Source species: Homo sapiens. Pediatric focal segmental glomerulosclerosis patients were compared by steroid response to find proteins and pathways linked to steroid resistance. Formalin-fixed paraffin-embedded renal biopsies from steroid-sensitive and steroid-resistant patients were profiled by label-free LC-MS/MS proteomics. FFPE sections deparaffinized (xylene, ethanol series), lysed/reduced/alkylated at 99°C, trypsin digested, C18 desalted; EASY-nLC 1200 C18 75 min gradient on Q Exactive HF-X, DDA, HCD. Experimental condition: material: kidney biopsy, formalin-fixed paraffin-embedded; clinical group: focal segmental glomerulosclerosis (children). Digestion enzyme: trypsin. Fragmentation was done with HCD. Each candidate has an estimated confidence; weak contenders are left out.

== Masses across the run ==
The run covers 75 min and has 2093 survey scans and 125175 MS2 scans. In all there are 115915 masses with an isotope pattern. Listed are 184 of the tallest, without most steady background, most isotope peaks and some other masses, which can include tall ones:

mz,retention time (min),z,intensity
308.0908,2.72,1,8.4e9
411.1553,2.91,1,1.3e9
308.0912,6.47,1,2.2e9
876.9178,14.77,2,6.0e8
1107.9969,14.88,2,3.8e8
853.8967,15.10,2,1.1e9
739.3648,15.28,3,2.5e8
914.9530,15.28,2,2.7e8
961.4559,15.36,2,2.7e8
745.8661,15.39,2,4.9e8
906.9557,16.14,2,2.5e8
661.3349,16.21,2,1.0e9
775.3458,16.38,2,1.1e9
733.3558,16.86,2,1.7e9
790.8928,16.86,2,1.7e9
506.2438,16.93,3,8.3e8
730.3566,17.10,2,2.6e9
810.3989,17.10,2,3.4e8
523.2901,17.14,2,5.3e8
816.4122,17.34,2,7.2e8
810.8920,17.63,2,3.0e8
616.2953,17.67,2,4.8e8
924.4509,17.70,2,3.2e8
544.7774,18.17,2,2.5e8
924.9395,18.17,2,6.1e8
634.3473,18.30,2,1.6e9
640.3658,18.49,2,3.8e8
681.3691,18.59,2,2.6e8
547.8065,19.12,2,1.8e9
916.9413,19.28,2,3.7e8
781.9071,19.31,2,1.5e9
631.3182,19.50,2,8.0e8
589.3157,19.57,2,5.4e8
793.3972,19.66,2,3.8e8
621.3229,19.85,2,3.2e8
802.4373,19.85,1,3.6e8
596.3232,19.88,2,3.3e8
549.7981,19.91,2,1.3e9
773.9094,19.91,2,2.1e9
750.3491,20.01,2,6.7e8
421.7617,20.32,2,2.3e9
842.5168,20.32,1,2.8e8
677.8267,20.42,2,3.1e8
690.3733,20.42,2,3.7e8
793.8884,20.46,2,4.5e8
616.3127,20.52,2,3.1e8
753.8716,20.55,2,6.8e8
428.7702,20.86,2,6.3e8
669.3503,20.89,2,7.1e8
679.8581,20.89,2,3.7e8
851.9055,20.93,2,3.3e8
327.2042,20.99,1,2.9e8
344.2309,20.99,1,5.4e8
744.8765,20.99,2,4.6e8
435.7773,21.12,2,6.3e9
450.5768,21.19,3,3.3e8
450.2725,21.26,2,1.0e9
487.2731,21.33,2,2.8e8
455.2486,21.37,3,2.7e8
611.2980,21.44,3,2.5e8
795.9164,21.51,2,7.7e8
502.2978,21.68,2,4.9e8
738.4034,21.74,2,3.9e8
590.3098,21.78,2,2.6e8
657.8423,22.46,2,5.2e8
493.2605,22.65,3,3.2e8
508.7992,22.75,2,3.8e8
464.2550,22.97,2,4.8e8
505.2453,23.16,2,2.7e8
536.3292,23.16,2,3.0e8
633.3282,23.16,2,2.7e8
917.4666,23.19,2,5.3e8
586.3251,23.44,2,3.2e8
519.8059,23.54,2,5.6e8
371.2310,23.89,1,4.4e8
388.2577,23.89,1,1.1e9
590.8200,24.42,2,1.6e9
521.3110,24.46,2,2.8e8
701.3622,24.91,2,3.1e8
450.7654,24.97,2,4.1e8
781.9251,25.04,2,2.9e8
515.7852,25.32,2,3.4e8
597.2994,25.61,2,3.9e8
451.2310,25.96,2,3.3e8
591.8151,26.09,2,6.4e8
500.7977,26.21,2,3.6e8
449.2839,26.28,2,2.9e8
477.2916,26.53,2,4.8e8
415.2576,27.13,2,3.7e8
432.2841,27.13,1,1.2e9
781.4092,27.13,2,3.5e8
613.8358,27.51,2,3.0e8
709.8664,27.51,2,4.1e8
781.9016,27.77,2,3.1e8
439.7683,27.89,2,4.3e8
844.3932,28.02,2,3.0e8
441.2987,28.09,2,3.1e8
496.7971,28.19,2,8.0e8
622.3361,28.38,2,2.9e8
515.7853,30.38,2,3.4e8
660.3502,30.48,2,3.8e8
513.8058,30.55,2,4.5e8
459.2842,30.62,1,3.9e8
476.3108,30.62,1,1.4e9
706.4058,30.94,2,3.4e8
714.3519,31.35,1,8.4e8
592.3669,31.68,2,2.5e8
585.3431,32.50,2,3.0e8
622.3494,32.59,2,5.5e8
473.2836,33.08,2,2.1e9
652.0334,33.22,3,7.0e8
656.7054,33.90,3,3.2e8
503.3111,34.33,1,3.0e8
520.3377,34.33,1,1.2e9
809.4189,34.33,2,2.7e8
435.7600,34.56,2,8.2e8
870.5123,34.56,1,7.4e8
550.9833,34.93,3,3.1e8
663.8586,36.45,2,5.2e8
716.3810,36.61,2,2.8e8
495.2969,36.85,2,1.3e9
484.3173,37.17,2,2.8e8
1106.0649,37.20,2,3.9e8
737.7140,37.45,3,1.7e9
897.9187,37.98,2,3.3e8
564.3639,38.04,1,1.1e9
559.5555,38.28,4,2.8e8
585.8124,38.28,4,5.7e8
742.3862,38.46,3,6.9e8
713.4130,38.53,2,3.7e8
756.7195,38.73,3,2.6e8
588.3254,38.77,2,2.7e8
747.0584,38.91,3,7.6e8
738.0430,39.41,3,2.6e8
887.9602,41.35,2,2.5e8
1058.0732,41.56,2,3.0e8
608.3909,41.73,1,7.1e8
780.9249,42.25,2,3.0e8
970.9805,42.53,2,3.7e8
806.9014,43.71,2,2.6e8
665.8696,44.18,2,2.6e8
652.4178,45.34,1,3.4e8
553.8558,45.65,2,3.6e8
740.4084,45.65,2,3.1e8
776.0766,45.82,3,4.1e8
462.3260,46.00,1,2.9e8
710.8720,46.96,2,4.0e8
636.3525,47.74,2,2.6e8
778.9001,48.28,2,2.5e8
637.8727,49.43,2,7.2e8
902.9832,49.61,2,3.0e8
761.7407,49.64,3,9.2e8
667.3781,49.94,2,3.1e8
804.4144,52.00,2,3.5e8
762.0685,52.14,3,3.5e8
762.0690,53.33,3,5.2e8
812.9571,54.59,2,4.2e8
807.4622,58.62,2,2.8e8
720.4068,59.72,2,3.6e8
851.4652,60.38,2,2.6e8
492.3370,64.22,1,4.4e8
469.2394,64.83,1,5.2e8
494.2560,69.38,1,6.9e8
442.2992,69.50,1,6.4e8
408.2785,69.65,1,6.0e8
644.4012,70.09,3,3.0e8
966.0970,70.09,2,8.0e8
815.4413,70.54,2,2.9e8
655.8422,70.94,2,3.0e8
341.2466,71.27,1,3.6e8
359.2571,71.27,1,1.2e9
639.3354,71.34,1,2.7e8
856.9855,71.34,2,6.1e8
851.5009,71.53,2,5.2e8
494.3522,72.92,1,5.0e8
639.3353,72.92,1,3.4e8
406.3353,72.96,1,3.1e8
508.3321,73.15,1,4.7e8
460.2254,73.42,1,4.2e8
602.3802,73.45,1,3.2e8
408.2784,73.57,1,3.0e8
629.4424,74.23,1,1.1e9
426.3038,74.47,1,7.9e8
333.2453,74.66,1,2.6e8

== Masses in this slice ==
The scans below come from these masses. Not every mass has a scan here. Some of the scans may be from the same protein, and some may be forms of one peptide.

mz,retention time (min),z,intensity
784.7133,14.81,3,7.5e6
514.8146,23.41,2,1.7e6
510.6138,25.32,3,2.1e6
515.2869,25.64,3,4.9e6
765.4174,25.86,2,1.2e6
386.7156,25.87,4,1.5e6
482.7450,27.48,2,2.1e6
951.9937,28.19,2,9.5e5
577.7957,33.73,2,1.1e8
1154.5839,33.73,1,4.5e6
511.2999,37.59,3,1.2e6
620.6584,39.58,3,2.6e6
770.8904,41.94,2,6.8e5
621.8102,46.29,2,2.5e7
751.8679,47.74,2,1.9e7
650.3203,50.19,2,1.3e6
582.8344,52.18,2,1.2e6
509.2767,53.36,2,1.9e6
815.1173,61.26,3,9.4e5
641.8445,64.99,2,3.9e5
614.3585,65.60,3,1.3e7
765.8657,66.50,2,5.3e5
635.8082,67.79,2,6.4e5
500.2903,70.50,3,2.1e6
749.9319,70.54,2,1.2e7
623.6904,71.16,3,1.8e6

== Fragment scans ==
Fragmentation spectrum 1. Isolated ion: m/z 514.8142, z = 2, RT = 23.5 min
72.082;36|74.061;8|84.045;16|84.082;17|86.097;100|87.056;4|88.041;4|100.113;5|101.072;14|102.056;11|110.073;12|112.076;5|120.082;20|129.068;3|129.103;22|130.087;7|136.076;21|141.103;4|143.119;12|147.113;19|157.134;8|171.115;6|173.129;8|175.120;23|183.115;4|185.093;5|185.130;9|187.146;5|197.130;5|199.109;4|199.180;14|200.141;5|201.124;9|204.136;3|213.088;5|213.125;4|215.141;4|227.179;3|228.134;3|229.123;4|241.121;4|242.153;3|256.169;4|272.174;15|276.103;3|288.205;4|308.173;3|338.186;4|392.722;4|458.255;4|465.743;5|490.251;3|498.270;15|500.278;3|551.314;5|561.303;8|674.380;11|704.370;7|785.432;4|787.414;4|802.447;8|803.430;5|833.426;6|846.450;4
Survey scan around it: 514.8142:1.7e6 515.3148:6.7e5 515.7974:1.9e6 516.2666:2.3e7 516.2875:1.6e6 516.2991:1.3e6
Candidate: LLQLTEK[Formyl]R
Posterior probability: 45%
Source protein: Spectrin beta chain, non-erythrocytic 1 (SPTBN1, Q01082), if the peptide is right
Fragment ions:
74.061,Imm-T
84.045,Imm-E-H2O
86.097,Imm-L/I
101.072,Imm-Q
102.056,Imm-E
175.120,y1
199.180,a2
227.179,b2
392.722,y6-H2O²⁺
500.278,internal LTEK[Formyl]
561.303,y4
802.447,y6

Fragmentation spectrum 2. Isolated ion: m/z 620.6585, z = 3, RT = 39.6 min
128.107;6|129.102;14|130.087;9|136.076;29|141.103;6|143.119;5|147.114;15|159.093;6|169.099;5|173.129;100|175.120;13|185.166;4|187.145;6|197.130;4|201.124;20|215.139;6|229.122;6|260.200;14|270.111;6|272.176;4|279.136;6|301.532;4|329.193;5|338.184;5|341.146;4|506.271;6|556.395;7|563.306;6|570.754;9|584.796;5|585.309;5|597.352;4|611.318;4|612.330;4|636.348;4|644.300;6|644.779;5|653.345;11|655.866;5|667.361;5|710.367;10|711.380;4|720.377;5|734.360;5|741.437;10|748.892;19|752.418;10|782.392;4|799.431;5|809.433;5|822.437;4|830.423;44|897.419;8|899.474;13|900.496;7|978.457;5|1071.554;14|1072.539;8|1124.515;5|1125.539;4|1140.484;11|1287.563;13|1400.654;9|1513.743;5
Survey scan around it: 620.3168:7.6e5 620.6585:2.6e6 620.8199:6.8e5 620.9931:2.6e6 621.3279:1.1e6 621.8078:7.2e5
Candidate: SIYGEK[Methyl]FEDE[Methyl]NFILK
Posterior probability: 20%
Could also be: SIYGEK[Methyl]FE[Methyl]DENFILK, probability 20%; SIYGEK[Methyl]FED[Methyl]ENFILK, probability 15%; SIYGEKFE[Methyl]DE[Methyl]NFILK, probability 5%
Source protein: Peptidyl-prolyl cis-trans isomerase A (PPIA, P62937), if the peptide is right
Fragment ions, taking the likeliest candidate:
129.102,y1-H2O
130.087,y1-NH3
136.076,Imm-Y
147.114,y1
173.129,a2
187.145,y3²⁺
201.124,b2
260.200,y2
584.796,y9²⁺
655.866,y10²⁺
711.380,y11-H2O²⁺
720.377,y11²⁺
748.892,y12²⁺
830.423,y13²⁺

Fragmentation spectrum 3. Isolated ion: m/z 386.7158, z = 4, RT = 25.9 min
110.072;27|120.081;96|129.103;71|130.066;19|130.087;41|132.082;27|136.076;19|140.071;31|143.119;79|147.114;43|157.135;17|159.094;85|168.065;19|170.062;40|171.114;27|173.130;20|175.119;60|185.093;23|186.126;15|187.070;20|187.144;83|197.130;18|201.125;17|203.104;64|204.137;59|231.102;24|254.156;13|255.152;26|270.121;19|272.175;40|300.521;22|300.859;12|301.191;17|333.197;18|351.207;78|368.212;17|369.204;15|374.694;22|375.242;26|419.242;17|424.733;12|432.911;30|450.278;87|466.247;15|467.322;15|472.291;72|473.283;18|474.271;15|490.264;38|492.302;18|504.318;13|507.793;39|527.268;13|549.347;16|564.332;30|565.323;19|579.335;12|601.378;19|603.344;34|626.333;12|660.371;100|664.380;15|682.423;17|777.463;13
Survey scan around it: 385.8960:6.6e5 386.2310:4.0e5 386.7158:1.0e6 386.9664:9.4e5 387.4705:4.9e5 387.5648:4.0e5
Candidate: TEWLDGK[Dimethyl]HVVFGK
Posterior probability: 85%
Source protein: Peptidyl-prolyl cis-trans isomerase A (PPIA, P62937)
Fragment ions:
110.072,Imm-H
120.081,Imm-F
129.103,y1-H2O
130.087,y1-NH3
147.114,y1
159.094,Imm-W
186.126,y2-H2O
203.104,a2
204.137,y2
231.102,b2
300.521,y8³⁺
333.197,y3-H2O
351.207,y3
450.278,y4
466.247,internal DGK[Dimethyl]H
507.793,y9²⁺
549.347,y5
564.332,y10²⁺

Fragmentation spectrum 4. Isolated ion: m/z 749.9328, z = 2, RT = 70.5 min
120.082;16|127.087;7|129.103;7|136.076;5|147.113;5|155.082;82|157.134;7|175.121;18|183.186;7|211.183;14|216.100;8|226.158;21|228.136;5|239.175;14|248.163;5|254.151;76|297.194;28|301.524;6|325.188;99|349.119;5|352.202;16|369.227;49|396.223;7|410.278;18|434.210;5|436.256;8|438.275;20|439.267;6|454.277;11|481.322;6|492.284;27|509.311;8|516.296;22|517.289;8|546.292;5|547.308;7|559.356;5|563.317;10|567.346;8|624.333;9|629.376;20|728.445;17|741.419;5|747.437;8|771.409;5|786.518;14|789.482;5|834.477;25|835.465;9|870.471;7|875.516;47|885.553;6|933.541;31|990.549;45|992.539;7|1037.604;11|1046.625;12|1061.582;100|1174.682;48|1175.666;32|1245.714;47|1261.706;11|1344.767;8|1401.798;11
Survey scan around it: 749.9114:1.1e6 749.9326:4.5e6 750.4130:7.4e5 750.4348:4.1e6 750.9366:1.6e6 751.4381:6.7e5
Candidate: PGVAIADFVIFPPR
Posterior probability: 99%
Source protein: Homogentisate 1,2-dioxygenase (HGD, Q93099)
Fragment ions:
120.082,Imm-F
127.087,a2
155.082,b2
175.121,y1
226.158,a3
228.136,internal GVA
254.151,b3
297.194,a4
325.188,b4
352.202,y3-NH3
369.227,y3
410.278,a5
438.275,b5
509.311,b6
516.296,y4
624.333,b7
629.376,y5
728.445,y6
741.419,parent-NH3²⁺
771.409,b8
870.471,b9
875.516,y7
990.549,y8
1061.582,y9
1174.682,y10
1245.714,y11
1344.767,y12
1401.798,y13

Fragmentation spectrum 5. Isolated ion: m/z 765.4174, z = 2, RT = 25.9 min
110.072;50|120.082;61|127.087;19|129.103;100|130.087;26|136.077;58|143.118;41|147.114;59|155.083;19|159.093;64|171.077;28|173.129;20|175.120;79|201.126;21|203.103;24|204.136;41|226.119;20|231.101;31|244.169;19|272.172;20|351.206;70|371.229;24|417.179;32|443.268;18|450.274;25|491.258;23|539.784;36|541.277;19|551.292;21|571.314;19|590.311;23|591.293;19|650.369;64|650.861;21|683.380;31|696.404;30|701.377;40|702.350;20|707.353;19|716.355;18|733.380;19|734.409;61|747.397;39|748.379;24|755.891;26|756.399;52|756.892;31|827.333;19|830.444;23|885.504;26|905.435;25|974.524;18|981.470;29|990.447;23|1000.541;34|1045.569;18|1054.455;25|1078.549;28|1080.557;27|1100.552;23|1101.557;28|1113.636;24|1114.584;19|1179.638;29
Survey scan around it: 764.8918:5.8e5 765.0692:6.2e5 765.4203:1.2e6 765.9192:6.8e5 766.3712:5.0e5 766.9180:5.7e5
Candidate: unknown

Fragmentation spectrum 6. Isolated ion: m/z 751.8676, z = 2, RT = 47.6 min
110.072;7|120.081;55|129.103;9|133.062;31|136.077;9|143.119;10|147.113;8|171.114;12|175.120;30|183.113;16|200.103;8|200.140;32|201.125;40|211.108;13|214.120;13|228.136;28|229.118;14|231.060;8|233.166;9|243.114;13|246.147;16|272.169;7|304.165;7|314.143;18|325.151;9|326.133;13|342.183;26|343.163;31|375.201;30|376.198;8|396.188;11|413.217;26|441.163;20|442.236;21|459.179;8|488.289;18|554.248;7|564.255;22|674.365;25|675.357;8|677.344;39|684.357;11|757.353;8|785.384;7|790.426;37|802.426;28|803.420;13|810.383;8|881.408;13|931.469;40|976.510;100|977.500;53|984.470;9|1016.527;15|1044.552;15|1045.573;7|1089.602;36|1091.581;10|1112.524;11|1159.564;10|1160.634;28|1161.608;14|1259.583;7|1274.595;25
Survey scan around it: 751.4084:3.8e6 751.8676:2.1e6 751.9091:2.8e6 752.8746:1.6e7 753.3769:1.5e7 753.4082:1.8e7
Candidate: EVDDLEQWIAER
Posterior probability: 99%
Source protein: Spectrin beta chain, non-erythrocytic 1 (SPTBN1, Q01082)
Fragment ions:
175.120,y1
201.125,a2
211.108,b2-H2O
229.118,b2
304.165,y2
326.133,b3-H2O
375.201,y3
441.163,b4-H2O
459.179,b4
488.289,y4
554.248,b5-H2O
674.365,y5
785.384,y6-NH3
802.426,y6
931.469,y7
1044.552,y8
1159.564,y9
1274.595,y10
Probable co-eluting peptide: VNQAIWLLC[Carbamidomethyl]TGAR (2+, m/z 751.41): b2 214.120, b4 413.217, y5 564.255, y6 677.344, y7 790.426, y8 976.510, y10 1160.634

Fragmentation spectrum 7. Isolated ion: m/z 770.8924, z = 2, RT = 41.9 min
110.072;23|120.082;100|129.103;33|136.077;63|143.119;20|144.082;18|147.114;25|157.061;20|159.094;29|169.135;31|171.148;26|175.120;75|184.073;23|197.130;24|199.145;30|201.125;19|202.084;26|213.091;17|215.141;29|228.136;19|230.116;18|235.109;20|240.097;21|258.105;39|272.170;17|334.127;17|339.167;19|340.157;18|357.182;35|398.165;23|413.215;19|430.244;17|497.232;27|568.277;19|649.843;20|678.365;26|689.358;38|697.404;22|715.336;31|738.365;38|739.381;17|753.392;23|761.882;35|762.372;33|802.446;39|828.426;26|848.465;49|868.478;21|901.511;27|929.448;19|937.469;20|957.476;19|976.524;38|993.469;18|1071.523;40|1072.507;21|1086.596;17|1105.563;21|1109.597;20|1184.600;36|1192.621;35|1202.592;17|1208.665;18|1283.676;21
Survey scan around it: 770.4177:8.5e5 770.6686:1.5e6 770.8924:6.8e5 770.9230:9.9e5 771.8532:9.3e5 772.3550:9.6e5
Candidate: QEVINELFYTER
Posterior probability: 99%
Source protein: Rho guanine nucleotide exchange factor 12 (ARHGEF12, Q9NZN5)
Fragment ions:
120.082,Imm-F
136.077,Imm-Y
175.120,y1
230.116,a2
240.097,b2-H2O
258.105,b2
339.167,b3-H2O
340.157,b3-NH3
357.182,b3
568.277,y4
715.336,y5
761.882,parent-H2O²⁺
762.372,parent-NH3²⁺
828.426,y6
957.476,y7
1071.523,y8
1184.600,y9
1283.676,y10

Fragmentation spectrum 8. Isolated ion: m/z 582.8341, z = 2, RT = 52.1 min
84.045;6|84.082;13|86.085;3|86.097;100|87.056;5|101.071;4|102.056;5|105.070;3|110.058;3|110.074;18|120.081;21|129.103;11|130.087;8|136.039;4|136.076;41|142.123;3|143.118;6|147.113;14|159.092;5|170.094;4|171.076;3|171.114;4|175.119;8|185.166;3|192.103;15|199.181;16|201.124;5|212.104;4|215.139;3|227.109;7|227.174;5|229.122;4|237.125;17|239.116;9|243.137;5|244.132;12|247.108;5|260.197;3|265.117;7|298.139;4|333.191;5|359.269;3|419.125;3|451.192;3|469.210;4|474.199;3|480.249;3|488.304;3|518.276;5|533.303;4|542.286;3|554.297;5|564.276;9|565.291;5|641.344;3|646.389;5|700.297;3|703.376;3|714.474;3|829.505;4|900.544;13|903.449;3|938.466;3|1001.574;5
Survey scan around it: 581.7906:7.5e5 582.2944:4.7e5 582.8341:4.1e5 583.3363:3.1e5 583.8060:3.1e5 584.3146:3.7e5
Candidate: YTADLLEVLK
Posterior probability: 99%
Source protein: Organic solute transporter subunit alpha (SLC51A, Q86UW1)
Fragment ions:
84.045,Imm-E-H2O
84.082,Imm-K-NH3
86.097,Imm-L/I
102.056,Imm-E
129.103,y1-H2O
130.087,y1-NH3
136.076,Imm-Y
147.113,y1
199.181,internal LL-CO
227.174,internal LL
237.125,a2
247.108,b2-H2O
260.197,y2
265.117,b2
359.269,y3
488.304,y4
564.276,b5
714.474,y6
829.505,y7
900.544,y8
1001.574,y9

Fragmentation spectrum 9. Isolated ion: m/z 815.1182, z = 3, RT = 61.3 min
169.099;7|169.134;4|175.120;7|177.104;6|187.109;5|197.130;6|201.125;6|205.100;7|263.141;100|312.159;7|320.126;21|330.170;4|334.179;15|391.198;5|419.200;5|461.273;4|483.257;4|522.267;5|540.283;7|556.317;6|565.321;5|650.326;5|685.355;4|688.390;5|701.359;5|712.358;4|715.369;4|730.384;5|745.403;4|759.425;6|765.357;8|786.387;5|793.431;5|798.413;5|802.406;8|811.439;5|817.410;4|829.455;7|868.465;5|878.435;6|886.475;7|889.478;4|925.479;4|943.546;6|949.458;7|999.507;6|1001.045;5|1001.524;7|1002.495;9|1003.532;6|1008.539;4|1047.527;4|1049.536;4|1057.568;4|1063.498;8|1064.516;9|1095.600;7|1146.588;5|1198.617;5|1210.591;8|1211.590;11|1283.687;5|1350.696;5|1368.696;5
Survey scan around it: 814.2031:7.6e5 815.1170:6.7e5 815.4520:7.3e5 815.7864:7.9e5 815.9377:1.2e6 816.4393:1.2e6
Candidate: ISELDAFLK[Methyl]EPALNEANLSNLK
Posterior probability: 20%
Could also be: ISELDAFLKEPALNE[Methyl]ANLSNLK, probability 5%; ISELDAFLKE[Methyl]PALNEANLSNLK, probability 5%
Source protein: Proteasome activator complex subunit 1 (PSME1, Q06323), if the peptide is right
Fragment ions, taking the likeliest candidate:
201.125,b2
312.159,b3-H2O
330.170,b3
461.273,y4
688.390,y6
759.425,y7
889.478,b8
1001.045,y18²⁺
1057.568,y19²⁺
1283.687,y12

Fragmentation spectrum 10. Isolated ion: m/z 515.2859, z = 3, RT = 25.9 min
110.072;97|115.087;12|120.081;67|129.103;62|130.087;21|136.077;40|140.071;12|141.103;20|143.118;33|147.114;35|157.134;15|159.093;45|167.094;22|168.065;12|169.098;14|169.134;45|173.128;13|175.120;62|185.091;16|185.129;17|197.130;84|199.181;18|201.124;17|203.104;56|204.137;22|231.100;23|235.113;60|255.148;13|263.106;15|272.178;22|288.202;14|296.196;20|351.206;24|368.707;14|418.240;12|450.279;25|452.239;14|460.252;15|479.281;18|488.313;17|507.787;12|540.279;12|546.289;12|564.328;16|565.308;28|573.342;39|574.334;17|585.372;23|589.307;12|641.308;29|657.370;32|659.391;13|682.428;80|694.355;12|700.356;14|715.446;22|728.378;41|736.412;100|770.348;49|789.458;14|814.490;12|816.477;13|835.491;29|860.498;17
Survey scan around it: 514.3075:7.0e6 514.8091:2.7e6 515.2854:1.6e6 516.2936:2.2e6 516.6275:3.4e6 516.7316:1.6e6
Same neutral mass as scan 3, in a different charge state and at about the same time. Shared peaks include that scan's b2, y1, y2, y3, y4, y9²⁺ and y10²⁺.
Candidate: TEWLDGK[Dimethyl]HVVFGK
Posterior probability: 65%
Source protein: Peptidyl-prolyl cis-trans isomerase A (PPIA, P62937), if the peptide is right
Fragment ions:
110.072,Imm-H
120.081,Imm-F
129.103,y1-H2O
130.087,y1-NH3
147.114,y1
159.093,Imm-W
203.104,a2
204.137,y2
231.100,b2
351.206,y3
450.279,y4
507.787,y9²⁺
564.328,y10²⁺
657.370,y11²⁺

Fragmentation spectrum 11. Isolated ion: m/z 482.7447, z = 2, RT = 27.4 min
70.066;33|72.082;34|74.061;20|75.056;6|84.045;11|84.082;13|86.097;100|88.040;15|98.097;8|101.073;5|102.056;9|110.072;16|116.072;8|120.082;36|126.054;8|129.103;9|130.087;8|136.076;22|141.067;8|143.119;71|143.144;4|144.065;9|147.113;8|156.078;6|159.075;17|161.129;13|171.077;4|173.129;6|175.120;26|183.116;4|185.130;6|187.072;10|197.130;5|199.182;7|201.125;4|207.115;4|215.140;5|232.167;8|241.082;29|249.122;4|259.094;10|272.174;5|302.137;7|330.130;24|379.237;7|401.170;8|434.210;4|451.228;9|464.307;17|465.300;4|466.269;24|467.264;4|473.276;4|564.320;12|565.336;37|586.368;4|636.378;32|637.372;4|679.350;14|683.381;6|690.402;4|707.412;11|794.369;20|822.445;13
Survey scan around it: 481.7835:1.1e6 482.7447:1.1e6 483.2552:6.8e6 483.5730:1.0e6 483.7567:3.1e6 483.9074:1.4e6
Candidate: [Carbamidomethyl]-IDDIFER
Posterior probability: 75%
Source protein: Spectrin beta chain, non-erythrocytic 1 (SPTBN1, Q01082), if the peptide is right
Fragment ions:
84.045,Imm-E-H2O
86.097,Imm-L/I
88.040,Imm-D
102.056,Imm-E
120.082,Imm-F
143.119,a1
175.120,y1
401.170,b3
434.210,y3-NH3
451.228,y3
564.320,y4
679.350,y5
794.369,y6

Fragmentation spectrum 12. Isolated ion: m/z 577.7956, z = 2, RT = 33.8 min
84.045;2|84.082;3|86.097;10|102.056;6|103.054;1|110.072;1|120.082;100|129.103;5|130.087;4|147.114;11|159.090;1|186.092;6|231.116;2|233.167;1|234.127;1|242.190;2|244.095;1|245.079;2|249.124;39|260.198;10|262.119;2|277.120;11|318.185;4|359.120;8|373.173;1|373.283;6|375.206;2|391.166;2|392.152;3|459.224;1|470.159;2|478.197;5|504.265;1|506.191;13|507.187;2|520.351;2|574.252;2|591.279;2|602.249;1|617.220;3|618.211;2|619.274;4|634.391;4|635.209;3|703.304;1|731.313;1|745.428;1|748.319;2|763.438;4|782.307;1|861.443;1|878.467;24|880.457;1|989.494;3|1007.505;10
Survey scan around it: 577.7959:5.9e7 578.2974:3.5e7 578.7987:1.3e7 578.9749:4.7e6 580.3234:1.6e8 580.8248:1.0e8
Candidate: FEDENFILK
Posterior probability: 99%
Source protein: Peptidyl-prolyl cis-trans isomerase A (PPIA, P62937)
Fragment ions:
84.045,Imm-E-H2O
84.082,Imm-K-NH3
86.097,Imm-L/I
102.056,Imm-E
120.082,Imm-F
129.103,y1-H2O
130.087,y1-NH3
147.114,y1
234.127,internal NF-CO
242.190,y2-H2O
244.095,internal EN
245.079,internal ED
249.124,a2
260.198,y2
262.119,internal NF
277.120,b2
359.120,internal DEN
373.283,y3
375.206,internal NFI
391.166,internal ENF
392.152,b3
504.265,y8²⁺
506.191,internal DENF
520.351,y4
617.220,b5-H2O
618.211,b5-NH3
634.391,y5
745.428,y6-H2O
763.438,y6
782.307,b6
861.443,y7-NH3
878.467,y7
989.494,y8-H2O
1007.505,y8

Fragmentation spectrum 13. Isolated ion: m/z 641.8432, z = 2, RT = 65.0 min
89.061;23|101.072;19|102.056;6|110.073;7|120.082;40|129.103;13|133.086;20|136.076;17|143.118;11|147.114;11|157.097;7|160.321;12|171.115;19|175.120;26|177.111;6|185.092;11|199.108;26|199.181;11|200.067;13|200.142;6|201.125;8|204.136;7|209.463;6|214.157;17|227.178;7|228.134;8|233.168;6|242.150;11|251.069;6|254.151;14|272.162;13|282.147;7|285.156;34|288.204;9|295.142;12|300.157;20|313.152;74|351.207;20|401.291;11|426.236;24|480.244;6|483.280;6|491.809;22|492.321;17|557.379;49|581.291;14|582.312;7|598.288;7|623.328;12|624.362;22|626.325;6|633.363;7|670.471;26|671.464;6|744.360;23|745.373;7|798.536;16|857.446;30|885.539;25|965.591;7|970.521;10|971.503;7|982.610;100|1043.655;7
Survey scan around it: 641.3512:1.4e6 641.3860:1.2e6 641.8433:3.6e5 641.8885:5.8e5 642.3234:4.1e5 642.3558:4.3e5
Candidate: [Formyl]-GNLLIYTEFGK
Posterior probability: 85%
Source protein: Homogentisate 1,2-dioxygenase (HGD, Q93099)
Fragment ions:
102.056,Imm-E
120.082,Imm-F
129.103,y1-H2O
136.076,Imm-Y
147.114,y1
200.067,b2
204.136,y2
282.147,y5-H2O²⁺
285.156,a3
295.142,b3-H2O
313.152,b3
351.207,y3
426.236,b4
480.244,y4
581.291,y5
744.360,y6
857.446,y7
970.521,y8

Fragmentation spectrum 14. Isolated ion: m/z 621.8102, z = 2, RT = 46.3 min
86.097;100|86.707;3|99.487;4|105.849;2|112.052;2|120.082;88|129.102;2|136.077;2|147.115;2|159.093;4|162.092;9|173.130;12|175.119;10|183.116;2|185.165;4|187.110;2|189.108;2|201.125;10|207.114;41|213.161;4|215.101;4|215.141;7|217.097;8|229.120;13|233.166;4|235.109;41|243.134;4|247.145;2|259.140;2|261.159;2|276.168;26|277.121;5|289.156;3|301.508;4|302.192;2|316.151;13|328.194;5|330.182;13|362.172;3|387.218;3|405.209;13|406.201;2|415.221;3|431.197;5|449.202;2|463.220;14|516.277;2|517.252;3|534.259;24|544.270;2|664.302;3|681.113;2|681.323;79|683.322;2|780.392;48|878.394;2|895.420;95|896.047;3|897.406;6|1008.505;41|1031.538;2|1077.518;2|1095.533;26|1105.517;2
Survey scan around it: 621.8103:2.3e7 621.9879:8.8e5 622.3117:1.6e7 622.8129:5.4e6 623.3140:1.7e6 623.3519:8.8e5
Candidate: FSIDVFEETR
Posterior probability: 99%
Source protein: Homogentisate 1,2-dioxygenase (HGD, Q93099)
Fragment ions:
86.097,Imm-L/I
120.082,Imm-F
173.130,internal SI-CO
175.119,y1
201.125,internal SI
207.114,a2
217.097,b2-H2O
229.120,internal ID
235.109,b2
247.145,internal VF
259.140,y2-NH3
276.168,y2
277.121,internal FE
316.151,internal SID
330.182,b3-H2O
362.172,internal DVF
405.209,y3
415.221,internal SIDV
463.220,b4
534.259,y4
664.302,y5-NH3
681.323,y5
780.392,y6
878.394,y7-NH3
895.420,y7
1008.505,y8
1077.518,y9-H2O
1095.533,y9

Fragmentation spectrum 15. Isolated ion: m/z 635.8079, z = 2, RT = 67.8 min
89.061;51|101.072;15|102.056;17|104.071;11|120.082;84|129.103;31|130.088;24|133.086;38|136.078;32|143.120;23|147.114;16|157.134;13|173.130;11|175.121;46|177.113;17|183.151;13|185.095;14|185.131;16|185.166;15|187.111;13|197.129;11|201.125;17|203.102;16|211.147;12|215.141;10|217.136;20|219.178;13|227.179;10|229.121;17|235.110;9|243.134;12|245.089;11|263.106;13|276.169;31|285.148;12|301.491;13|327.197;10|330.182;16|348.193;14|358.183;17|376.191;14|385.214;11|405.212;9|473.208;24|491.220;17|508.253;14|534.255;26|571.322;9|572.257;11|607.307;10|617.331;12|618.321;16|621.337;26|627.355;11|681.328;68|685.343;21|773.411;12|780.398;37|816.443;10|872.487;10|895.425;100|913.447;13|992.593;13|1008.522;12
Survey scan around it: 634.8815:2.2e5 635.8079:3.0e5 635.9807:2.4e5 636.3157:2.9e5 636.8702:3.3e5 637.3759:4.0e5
Against scan 14, the neutral mass is about 28.00 Da heavier. Shared peaks include scan 14's y1, y2, y3, y4, y5, y6 and y7. Moved by the same mass: that scan's b2 to 263.106, b4 to 491.220.
Candidate: [Formyl]-FSIDVFEETR
Posterior probability: 85%
Source protein: Homogentisate 1,2-dioxygenase (HGD, Q93099)
Fragment ions:
102.056,Imm-E
120.082,Imm-F
173.130,internal SI-CO
175.121,y1
201.125,internal SI
229.121,internal ID
235.110,a2
263.106,b2
276.169,y2
348.193,a3
358.183,b3-H2O
376.191,b3
405.212,y3
473.208,b4-H2O
491.220,b4
534.255,y4
681.328,y5
780.398,y6
895.425,y7

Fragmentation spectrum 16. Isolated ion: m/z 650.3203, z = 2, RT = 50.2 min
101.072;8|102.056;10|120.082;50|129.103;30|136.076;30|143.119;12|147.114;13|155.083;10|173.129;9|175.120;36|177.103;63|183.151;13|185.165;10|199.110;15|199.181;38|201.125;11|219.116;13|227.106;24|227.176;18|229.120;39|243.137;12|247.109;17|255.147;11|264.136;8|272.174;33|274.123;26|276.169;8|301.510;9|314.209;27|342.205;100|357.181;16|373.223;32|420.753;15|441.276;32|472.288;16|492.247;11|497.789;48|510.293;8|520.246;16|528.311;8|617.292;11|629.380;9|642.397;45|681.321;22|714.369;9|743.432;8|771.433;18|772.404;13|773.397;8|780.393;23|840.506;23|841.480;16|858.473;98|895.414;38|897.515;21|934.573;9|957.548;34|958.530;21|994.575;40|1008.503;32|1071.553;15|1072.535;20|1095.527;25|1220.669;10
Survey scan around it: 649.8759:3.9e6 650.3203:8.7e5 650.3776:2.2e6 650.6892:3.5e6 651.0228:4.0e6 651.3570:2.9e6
Against scan 14, the neutral mass is about 57.02 Da heavier. Recurring here: scan 14's y1, y2, y5, y6, y8 and y9. Shifted by that mass: that scan's b4 to 520.246.
Candidate: [Carbamidomethyl]-FSIDVFEETR
Posterior probability: 90%
Source protein: Homogentisate 1,2-dioxygenase (HGD, Q93099)
Fragment ions:
102.056,Imm-E
120.082,Imm-F
175.120,y1
177.103,a1
264.136,a2
274.123,b2-H2O
276.169,y2
492.247,a4
520.246,b4
681.321,y5
780.393,y6
895.414,b7
1008.503,y8
1095.527,y9

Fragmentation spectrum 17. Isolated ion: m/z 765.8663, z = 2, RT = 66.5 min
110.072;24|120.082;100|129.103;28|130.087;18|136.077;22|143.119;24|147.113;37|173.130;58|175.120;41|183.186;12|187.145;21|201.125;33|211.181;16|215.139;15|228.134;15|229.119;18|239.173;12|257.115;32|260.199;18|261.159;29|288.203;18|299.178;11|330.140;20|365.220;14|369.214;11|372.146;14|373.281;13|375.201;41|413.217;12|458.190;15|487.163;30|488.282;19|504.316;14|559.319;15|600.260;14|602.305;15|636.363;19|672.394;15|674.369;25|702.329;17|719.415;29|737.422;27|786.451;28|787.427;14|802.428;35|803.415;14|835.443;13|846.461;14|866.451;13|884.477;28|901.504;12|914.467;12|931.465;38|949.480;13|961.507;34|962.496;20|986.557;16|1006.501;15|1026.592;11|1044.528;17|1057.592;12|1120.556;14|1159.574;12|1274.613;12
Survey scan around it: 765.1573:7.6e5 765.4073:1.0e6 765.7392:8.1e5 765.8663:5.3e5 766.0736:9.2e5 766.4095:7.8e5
Relative to scan 6, the neutral mass is about 28.00 Da heavier. Shared peaks include that scan's y1, y3, y4, y5, y6, y7, y9 and y10. Moved by the same mass: that scan's b2 to 257.115.
Candidate: [Formyl]-EVDDLEQWIAER
Posterior probability: 90%
Source protein: Spectrin beta chain, non-erythrocytic 1 (SPTBN1, Q01082)
Fragment ions:
175.120,y1
229.119,a2
257.115,b2
372.146,b3
375.201,y3
487.163,b4
488.282,y4
600.260,b5
674.369,y5
802.428,y6
931.465,y7
1044.528,y8
1159.574,y9
1274.613,y10

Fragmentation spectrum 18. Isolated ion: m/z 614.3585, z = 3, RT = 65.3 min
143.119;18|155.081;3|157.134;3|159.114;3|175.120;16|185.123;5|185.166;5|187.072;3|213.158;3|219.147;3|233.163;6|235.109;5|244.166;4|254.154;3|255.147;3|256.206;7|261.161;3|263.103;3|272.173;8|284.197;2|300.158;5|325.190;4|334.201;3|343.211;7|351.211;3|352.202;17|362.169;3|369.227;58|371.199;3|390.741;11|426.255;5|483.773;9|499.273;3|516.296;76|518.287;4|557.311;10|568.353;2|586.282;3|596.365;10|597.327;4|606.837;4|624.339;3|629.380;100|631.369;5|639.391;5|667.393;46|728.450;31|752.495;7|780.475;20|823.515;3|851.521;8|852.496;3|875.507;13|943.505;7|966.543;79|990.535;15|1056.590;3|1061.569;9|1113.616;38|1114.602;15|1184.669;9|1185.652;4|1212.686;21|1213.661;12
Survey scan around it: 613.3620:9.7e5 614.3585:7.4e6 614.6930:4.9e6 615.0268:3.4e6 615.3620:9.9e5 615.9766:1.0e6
Against scan 4, this peptide measures about 342.20 Da heavier. Recurring here: that scan's y1, y3, y4, y5, y6, y7, y8 and y9. Moved by the same mass: scan 4's b3 to 596.365 (b6 here), b4 to 667.393 (b7 here), b5 to 780.475 (b8 here), b6 to 851.521 (b9 here), b7 to 966.543 (b10 here).
Candidate: SVRPGVAIADFVIFPPR
Posterior probability: 99%
Source protein: Homogentisate 1,2-dioxygenase (HGD, Q93099)
Fragment ions:
155.081,internal PG
159.114,a2
175.120,y1
187.072,internal AD
235.109,internal DF-CO
255.147,y2-NH3
261.161,internal IF
263.103,internal DF
272.173,y2
284.197,internal VAI
300.158,internal IAD
325.190,b7-H2O²⁺
334.201,b7²⁺
343.211,b3
352.202,y3-NH3
369.227,y3
390.741,b8²⁺
426.255,b9²⁺
483.773,b10²⁺
499.273,y4-NH3
516.296,y4
557.311,b11²⁺
596.365,b6
606.837,b12²⁺
629.380,y5
667.393,b7
728.450,y6
780.475,b8
823.515,a9
851.521,b9
875.507,y7
966.543,b10
990.535,y8
1061.569,y9
1113.616,b11
1212.686,b12

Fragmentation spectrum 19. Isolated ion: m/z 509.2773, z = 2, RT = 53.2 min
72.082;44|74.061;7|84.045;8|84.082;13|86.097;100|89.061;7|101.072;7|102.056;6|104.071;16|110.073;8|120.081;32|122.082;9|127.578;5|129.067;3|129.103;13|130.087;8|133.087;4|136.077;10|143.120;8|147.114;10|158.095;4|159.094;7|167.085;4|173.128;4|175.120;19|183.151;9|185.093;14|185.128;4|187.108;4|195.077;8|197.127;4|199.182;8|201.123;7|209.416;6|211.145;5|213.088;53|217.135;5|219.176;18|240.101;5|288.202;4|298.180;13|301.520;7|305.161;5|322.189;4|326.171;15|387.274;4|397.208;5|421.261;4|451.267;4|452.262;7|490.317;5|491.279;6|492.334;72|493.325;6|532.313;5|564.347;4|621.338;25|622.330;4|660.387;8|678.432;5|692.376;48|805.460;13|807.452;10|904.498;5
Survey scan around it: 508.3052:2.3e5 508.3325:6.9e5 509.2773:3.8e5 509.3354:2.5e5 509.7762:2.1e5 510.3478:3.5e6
Candidate: [Formyl]-SPIAEAVFR
Posterior probability: 85%
Source protein: Low molecular weight phosphotyrosine protein phosphatase (ACP1, P24666)
Fragment ions:
72.082,Imm-V
84.045,Imm-E-H2O
86.097,Imm-L/I
102.056,Imm-E
120.081,Imm-F
158.095,y1-NH3
175.120,y1
183.151,internal PI-CO
185.093,a2
185.128,internal IA
195.077,b2-H2O
211.145,internal PI
213.088,b2
298.180,a3
305.161,y2-NH3
322.189,y2
326.171,b3
397.208,b4
421.261,y3
621.338,y5
692.376,y6
805.460,y7

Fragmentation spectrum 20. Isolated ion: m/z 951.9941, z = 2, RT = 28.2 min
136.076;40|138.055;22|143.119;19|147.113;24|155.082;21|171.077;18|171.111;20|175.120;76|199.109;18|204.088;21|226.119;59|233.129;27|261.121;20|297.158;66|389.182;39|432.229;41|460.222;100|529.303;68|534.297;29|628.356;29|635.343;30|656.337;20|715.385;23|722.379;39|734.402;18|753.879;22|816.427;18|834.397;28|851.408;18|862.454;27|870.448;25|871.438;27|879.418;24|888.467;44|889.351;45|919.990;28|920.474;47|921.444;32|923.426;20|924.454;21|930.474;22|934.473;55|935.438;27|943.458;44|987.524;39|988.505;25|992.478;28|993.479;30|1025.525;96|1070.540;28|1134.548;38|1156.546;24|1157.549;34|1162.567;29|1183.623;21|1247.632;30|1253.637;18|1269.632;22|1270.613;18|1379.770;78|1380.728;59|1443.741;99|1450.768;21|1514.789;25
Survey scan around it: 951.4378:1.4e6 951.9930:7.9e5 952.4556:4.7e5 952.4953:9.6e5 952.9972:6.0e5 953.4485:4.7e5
Candidate: YPQAPVIM[Oxidation]GNTSVGPEVK
Posterior probability: 99%
Source protein: Aldehyde oxidase (AOX1, Q06278)
Fragment ions:
136.076,Imm-Y
147.113,y1
233.129,a2
261.121,b2
297.158,internal PQA
389.182,b3
460.222,b4
529.303,y5
628.356,y6
656.337,b6
715.385,y7
722.379,y14²⁺
870.448,y17²⁺
919.990,parent-CH4SO²⁺
930.474,y9
943.458,parent-NH3²⁺
987.524,y10
1134.548,y11
1247.632,y12
1443.741,y14
1514.789,y15

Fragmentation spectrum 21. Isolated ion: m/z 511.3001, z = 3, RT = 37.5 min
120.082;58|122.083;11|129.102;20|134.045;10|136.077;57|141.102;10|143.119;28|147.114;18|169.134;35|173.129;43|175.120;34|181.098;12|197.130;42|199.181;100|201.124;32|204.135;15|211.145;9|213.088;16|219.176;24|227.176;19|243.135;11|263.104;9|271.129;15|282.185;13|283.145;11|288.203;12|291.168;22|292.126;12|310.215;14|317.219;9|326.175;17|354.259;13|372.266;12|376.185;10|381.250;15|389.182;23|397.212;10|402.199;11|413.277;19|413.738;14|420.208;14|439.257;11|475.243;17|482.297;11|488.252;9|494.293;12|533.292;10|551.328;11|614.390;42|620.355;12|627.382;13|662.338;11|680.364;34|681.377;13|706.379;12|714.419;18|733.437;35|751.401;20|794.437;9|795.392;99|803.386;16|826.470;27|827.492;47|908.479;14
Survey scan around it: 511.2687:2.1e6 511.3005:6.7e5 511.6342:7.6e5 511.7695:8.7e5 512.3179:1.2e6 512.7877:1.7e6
Candidate: APLDIPVPDPVK[Methyl]EK
Posterior probability: 25%
Could also be: APLDIPVPDPVKE[Methyl]K, probability 10%
Source protein: Proteasome activator complex subunit 1 (PSME1, Q06323), if the peptide is right
Fragment ions, taking the likeliest candidate:
129.102,y1-H2O
141.102,a2
147.114,y1
201.124,y3-NH3²⁺
282.185,b3
397.212,b4
413.738,y7²⁺
614.390,y5
620.355,b12-NH3²⁺
826.470,y7

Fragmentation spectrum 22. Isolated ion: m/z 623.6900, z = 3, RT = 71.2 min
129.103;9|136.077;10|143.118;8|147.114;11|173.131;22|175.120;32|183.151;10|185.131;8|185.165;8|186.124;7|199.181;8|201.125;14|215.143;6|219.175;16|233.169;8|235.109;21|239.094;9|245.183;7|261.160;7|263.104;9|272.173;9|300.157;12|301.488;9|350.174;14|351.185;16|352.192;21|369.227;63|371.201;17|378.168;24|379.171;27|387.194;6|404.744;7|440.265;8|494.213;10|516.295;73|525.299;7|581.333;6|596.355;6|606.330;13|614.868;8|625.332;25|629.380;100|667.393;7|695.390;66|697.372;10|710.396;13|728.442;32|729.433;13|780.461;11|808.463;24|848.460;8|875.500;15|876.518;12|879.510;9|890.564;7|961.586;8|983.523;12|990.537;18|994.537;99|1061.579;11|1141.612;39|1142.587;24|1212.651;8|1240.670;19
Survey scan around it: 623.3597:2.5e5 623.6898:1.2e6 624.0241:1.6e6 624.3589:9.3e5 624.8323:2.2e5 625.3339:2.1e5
Candidate: [Formyl]-SVRPGVAIADFVIFPPR
Posterior probability: 35%
Source protein: Homogentisate 1,2-dioxygenase (HGD, Q93099), if the peptide is right
Fragment ions:
175.120,y1
185.131,internal AI
235.109,internal DF-CO
261.160,internal IF
263.104,internal DF
272.173,y2
300.157,internal IAD
352.192,y3-NH3
369.227,y3
371.201,b3
404.744,b8²⁺
516.295,y4
606.330,b6-H2O
629.380,y5
667.393,a7
695.390,b7
728.442,y6
808.463,b8
875.500,y7
879.510,b9
990.537,y8
994.537,b10
1061.579,y9
1141.612,b11
1240.670,b12

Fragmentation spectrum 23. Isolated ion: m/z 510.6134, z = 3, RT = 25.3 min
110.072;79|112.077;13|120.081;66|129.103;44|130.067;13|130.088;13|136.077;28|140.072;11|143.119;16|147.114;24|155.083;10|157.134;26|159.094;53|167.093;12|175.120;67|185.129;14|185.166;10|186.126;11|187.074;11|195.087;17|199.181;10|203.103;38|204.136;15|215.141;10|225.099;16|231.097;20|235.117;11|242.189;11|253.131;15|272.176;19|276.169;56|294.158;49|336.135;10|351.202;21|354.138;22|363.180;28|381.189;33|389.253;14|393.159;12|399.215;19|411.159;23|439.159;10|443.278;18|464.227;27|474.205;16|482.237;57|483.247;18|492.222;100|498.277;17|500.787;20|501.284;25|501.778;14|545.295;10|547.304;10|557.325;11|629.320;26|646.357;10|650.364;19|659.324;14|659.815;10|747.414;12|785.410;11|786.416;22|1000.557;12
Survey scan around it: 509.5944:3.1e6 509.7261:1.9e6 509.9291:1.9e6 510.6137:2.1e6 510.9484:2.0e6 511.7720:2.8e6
Candidate: no reliable match

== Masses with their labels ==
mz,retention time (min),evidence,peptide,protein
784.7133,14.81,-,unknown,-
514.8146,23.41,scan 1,LLQLTEK[Formyl]R (only a guess),"SPTBN1, if the peptide is right"
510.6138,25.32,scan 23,unknown,-
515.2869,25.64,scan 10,TEWLDGK[Dimethyl]HVVFGK (uncertain),"PPIA, if the peptide is right"
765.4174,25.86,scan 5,unknown,-
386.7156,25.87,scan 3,TEWLDGK[Dimethyl]HVVFGK,PPIA
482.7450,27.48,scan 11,[Carbamidomethyl]-IDDIFER (uncertain),"SPTBN1, if the peptide is right"
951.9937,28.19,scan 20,YPQAPVIM[Oxidation]GNTSVGPEVK,AOX1
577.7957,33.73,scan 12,FEDENFILK,PPIA
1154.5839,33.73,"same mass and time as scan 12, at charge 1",FEDENFILK,PPIA
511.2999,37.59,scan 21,APLDIPVPDPVK[Methyl]EK (only a guess),"PSME1, if the peptide is right"
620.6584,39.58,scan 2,SIYGEK[Methyl]FEDE[Methyl]NFILK (only a guess),"PPIA, if the peptide is right"
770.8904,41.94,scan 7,QEVINELFYTER,ARHGEF12
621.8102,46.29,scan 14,FSIDVFEETR,HGD
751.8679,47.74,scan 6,EVDDLEQWIAER,SPTBN1
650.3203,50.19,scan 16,[Carbamidomethyl]-FSIDVFEETR,HGD
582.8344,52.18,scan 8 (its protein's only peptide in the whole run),YTADLLEVLK,SLC51A (rests on one peptide)
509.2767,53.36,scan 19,[Formyl]-SPIAEAVFR,ACP1
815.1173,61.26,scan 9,ISELDAFLK[Methyl]EPALNEANLSNLK (only a guess),"PSME1, if the peptide is right"
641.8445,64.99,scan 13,[Formyl]-GNLLIYTEFGK,HGD
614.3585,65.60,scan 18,SVRPGVAIADFVIFPPR,HGD
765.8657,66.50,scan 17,[Formyl]-EVDDLEQWIAER,SPTBN1
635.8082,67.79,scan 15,[Formyl]-FSIDVFEETR,HGD
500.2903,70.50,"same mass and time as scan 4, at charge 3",PGVAIADFVIFPPR,HGD
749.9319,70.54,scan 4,PGVAIADFVIFPPR,HGD
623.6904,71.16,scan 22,[Formyl]-SVRPGVAIADFVIFPPR (only a guess),"HGD, if the peptide is right"

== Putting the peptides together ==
- Scans 3 and 12: 2 peptides of Peptidyl-prolyl cis-trans isomerase A (PPIA, P62937). These scans cover residues 83-91 and 119-131 of its 165 residues. Scans 2 and 10 may belong here too.
- Scans 4, 13, 14, 15, 16 and 18: 4 peptides of Homogentisate 1,2-dioxygenase (HGD, Q93099). These scans cover residues 161-171, 188-197 and 305-321 of its 445 residues. Scan 22 may belong here too.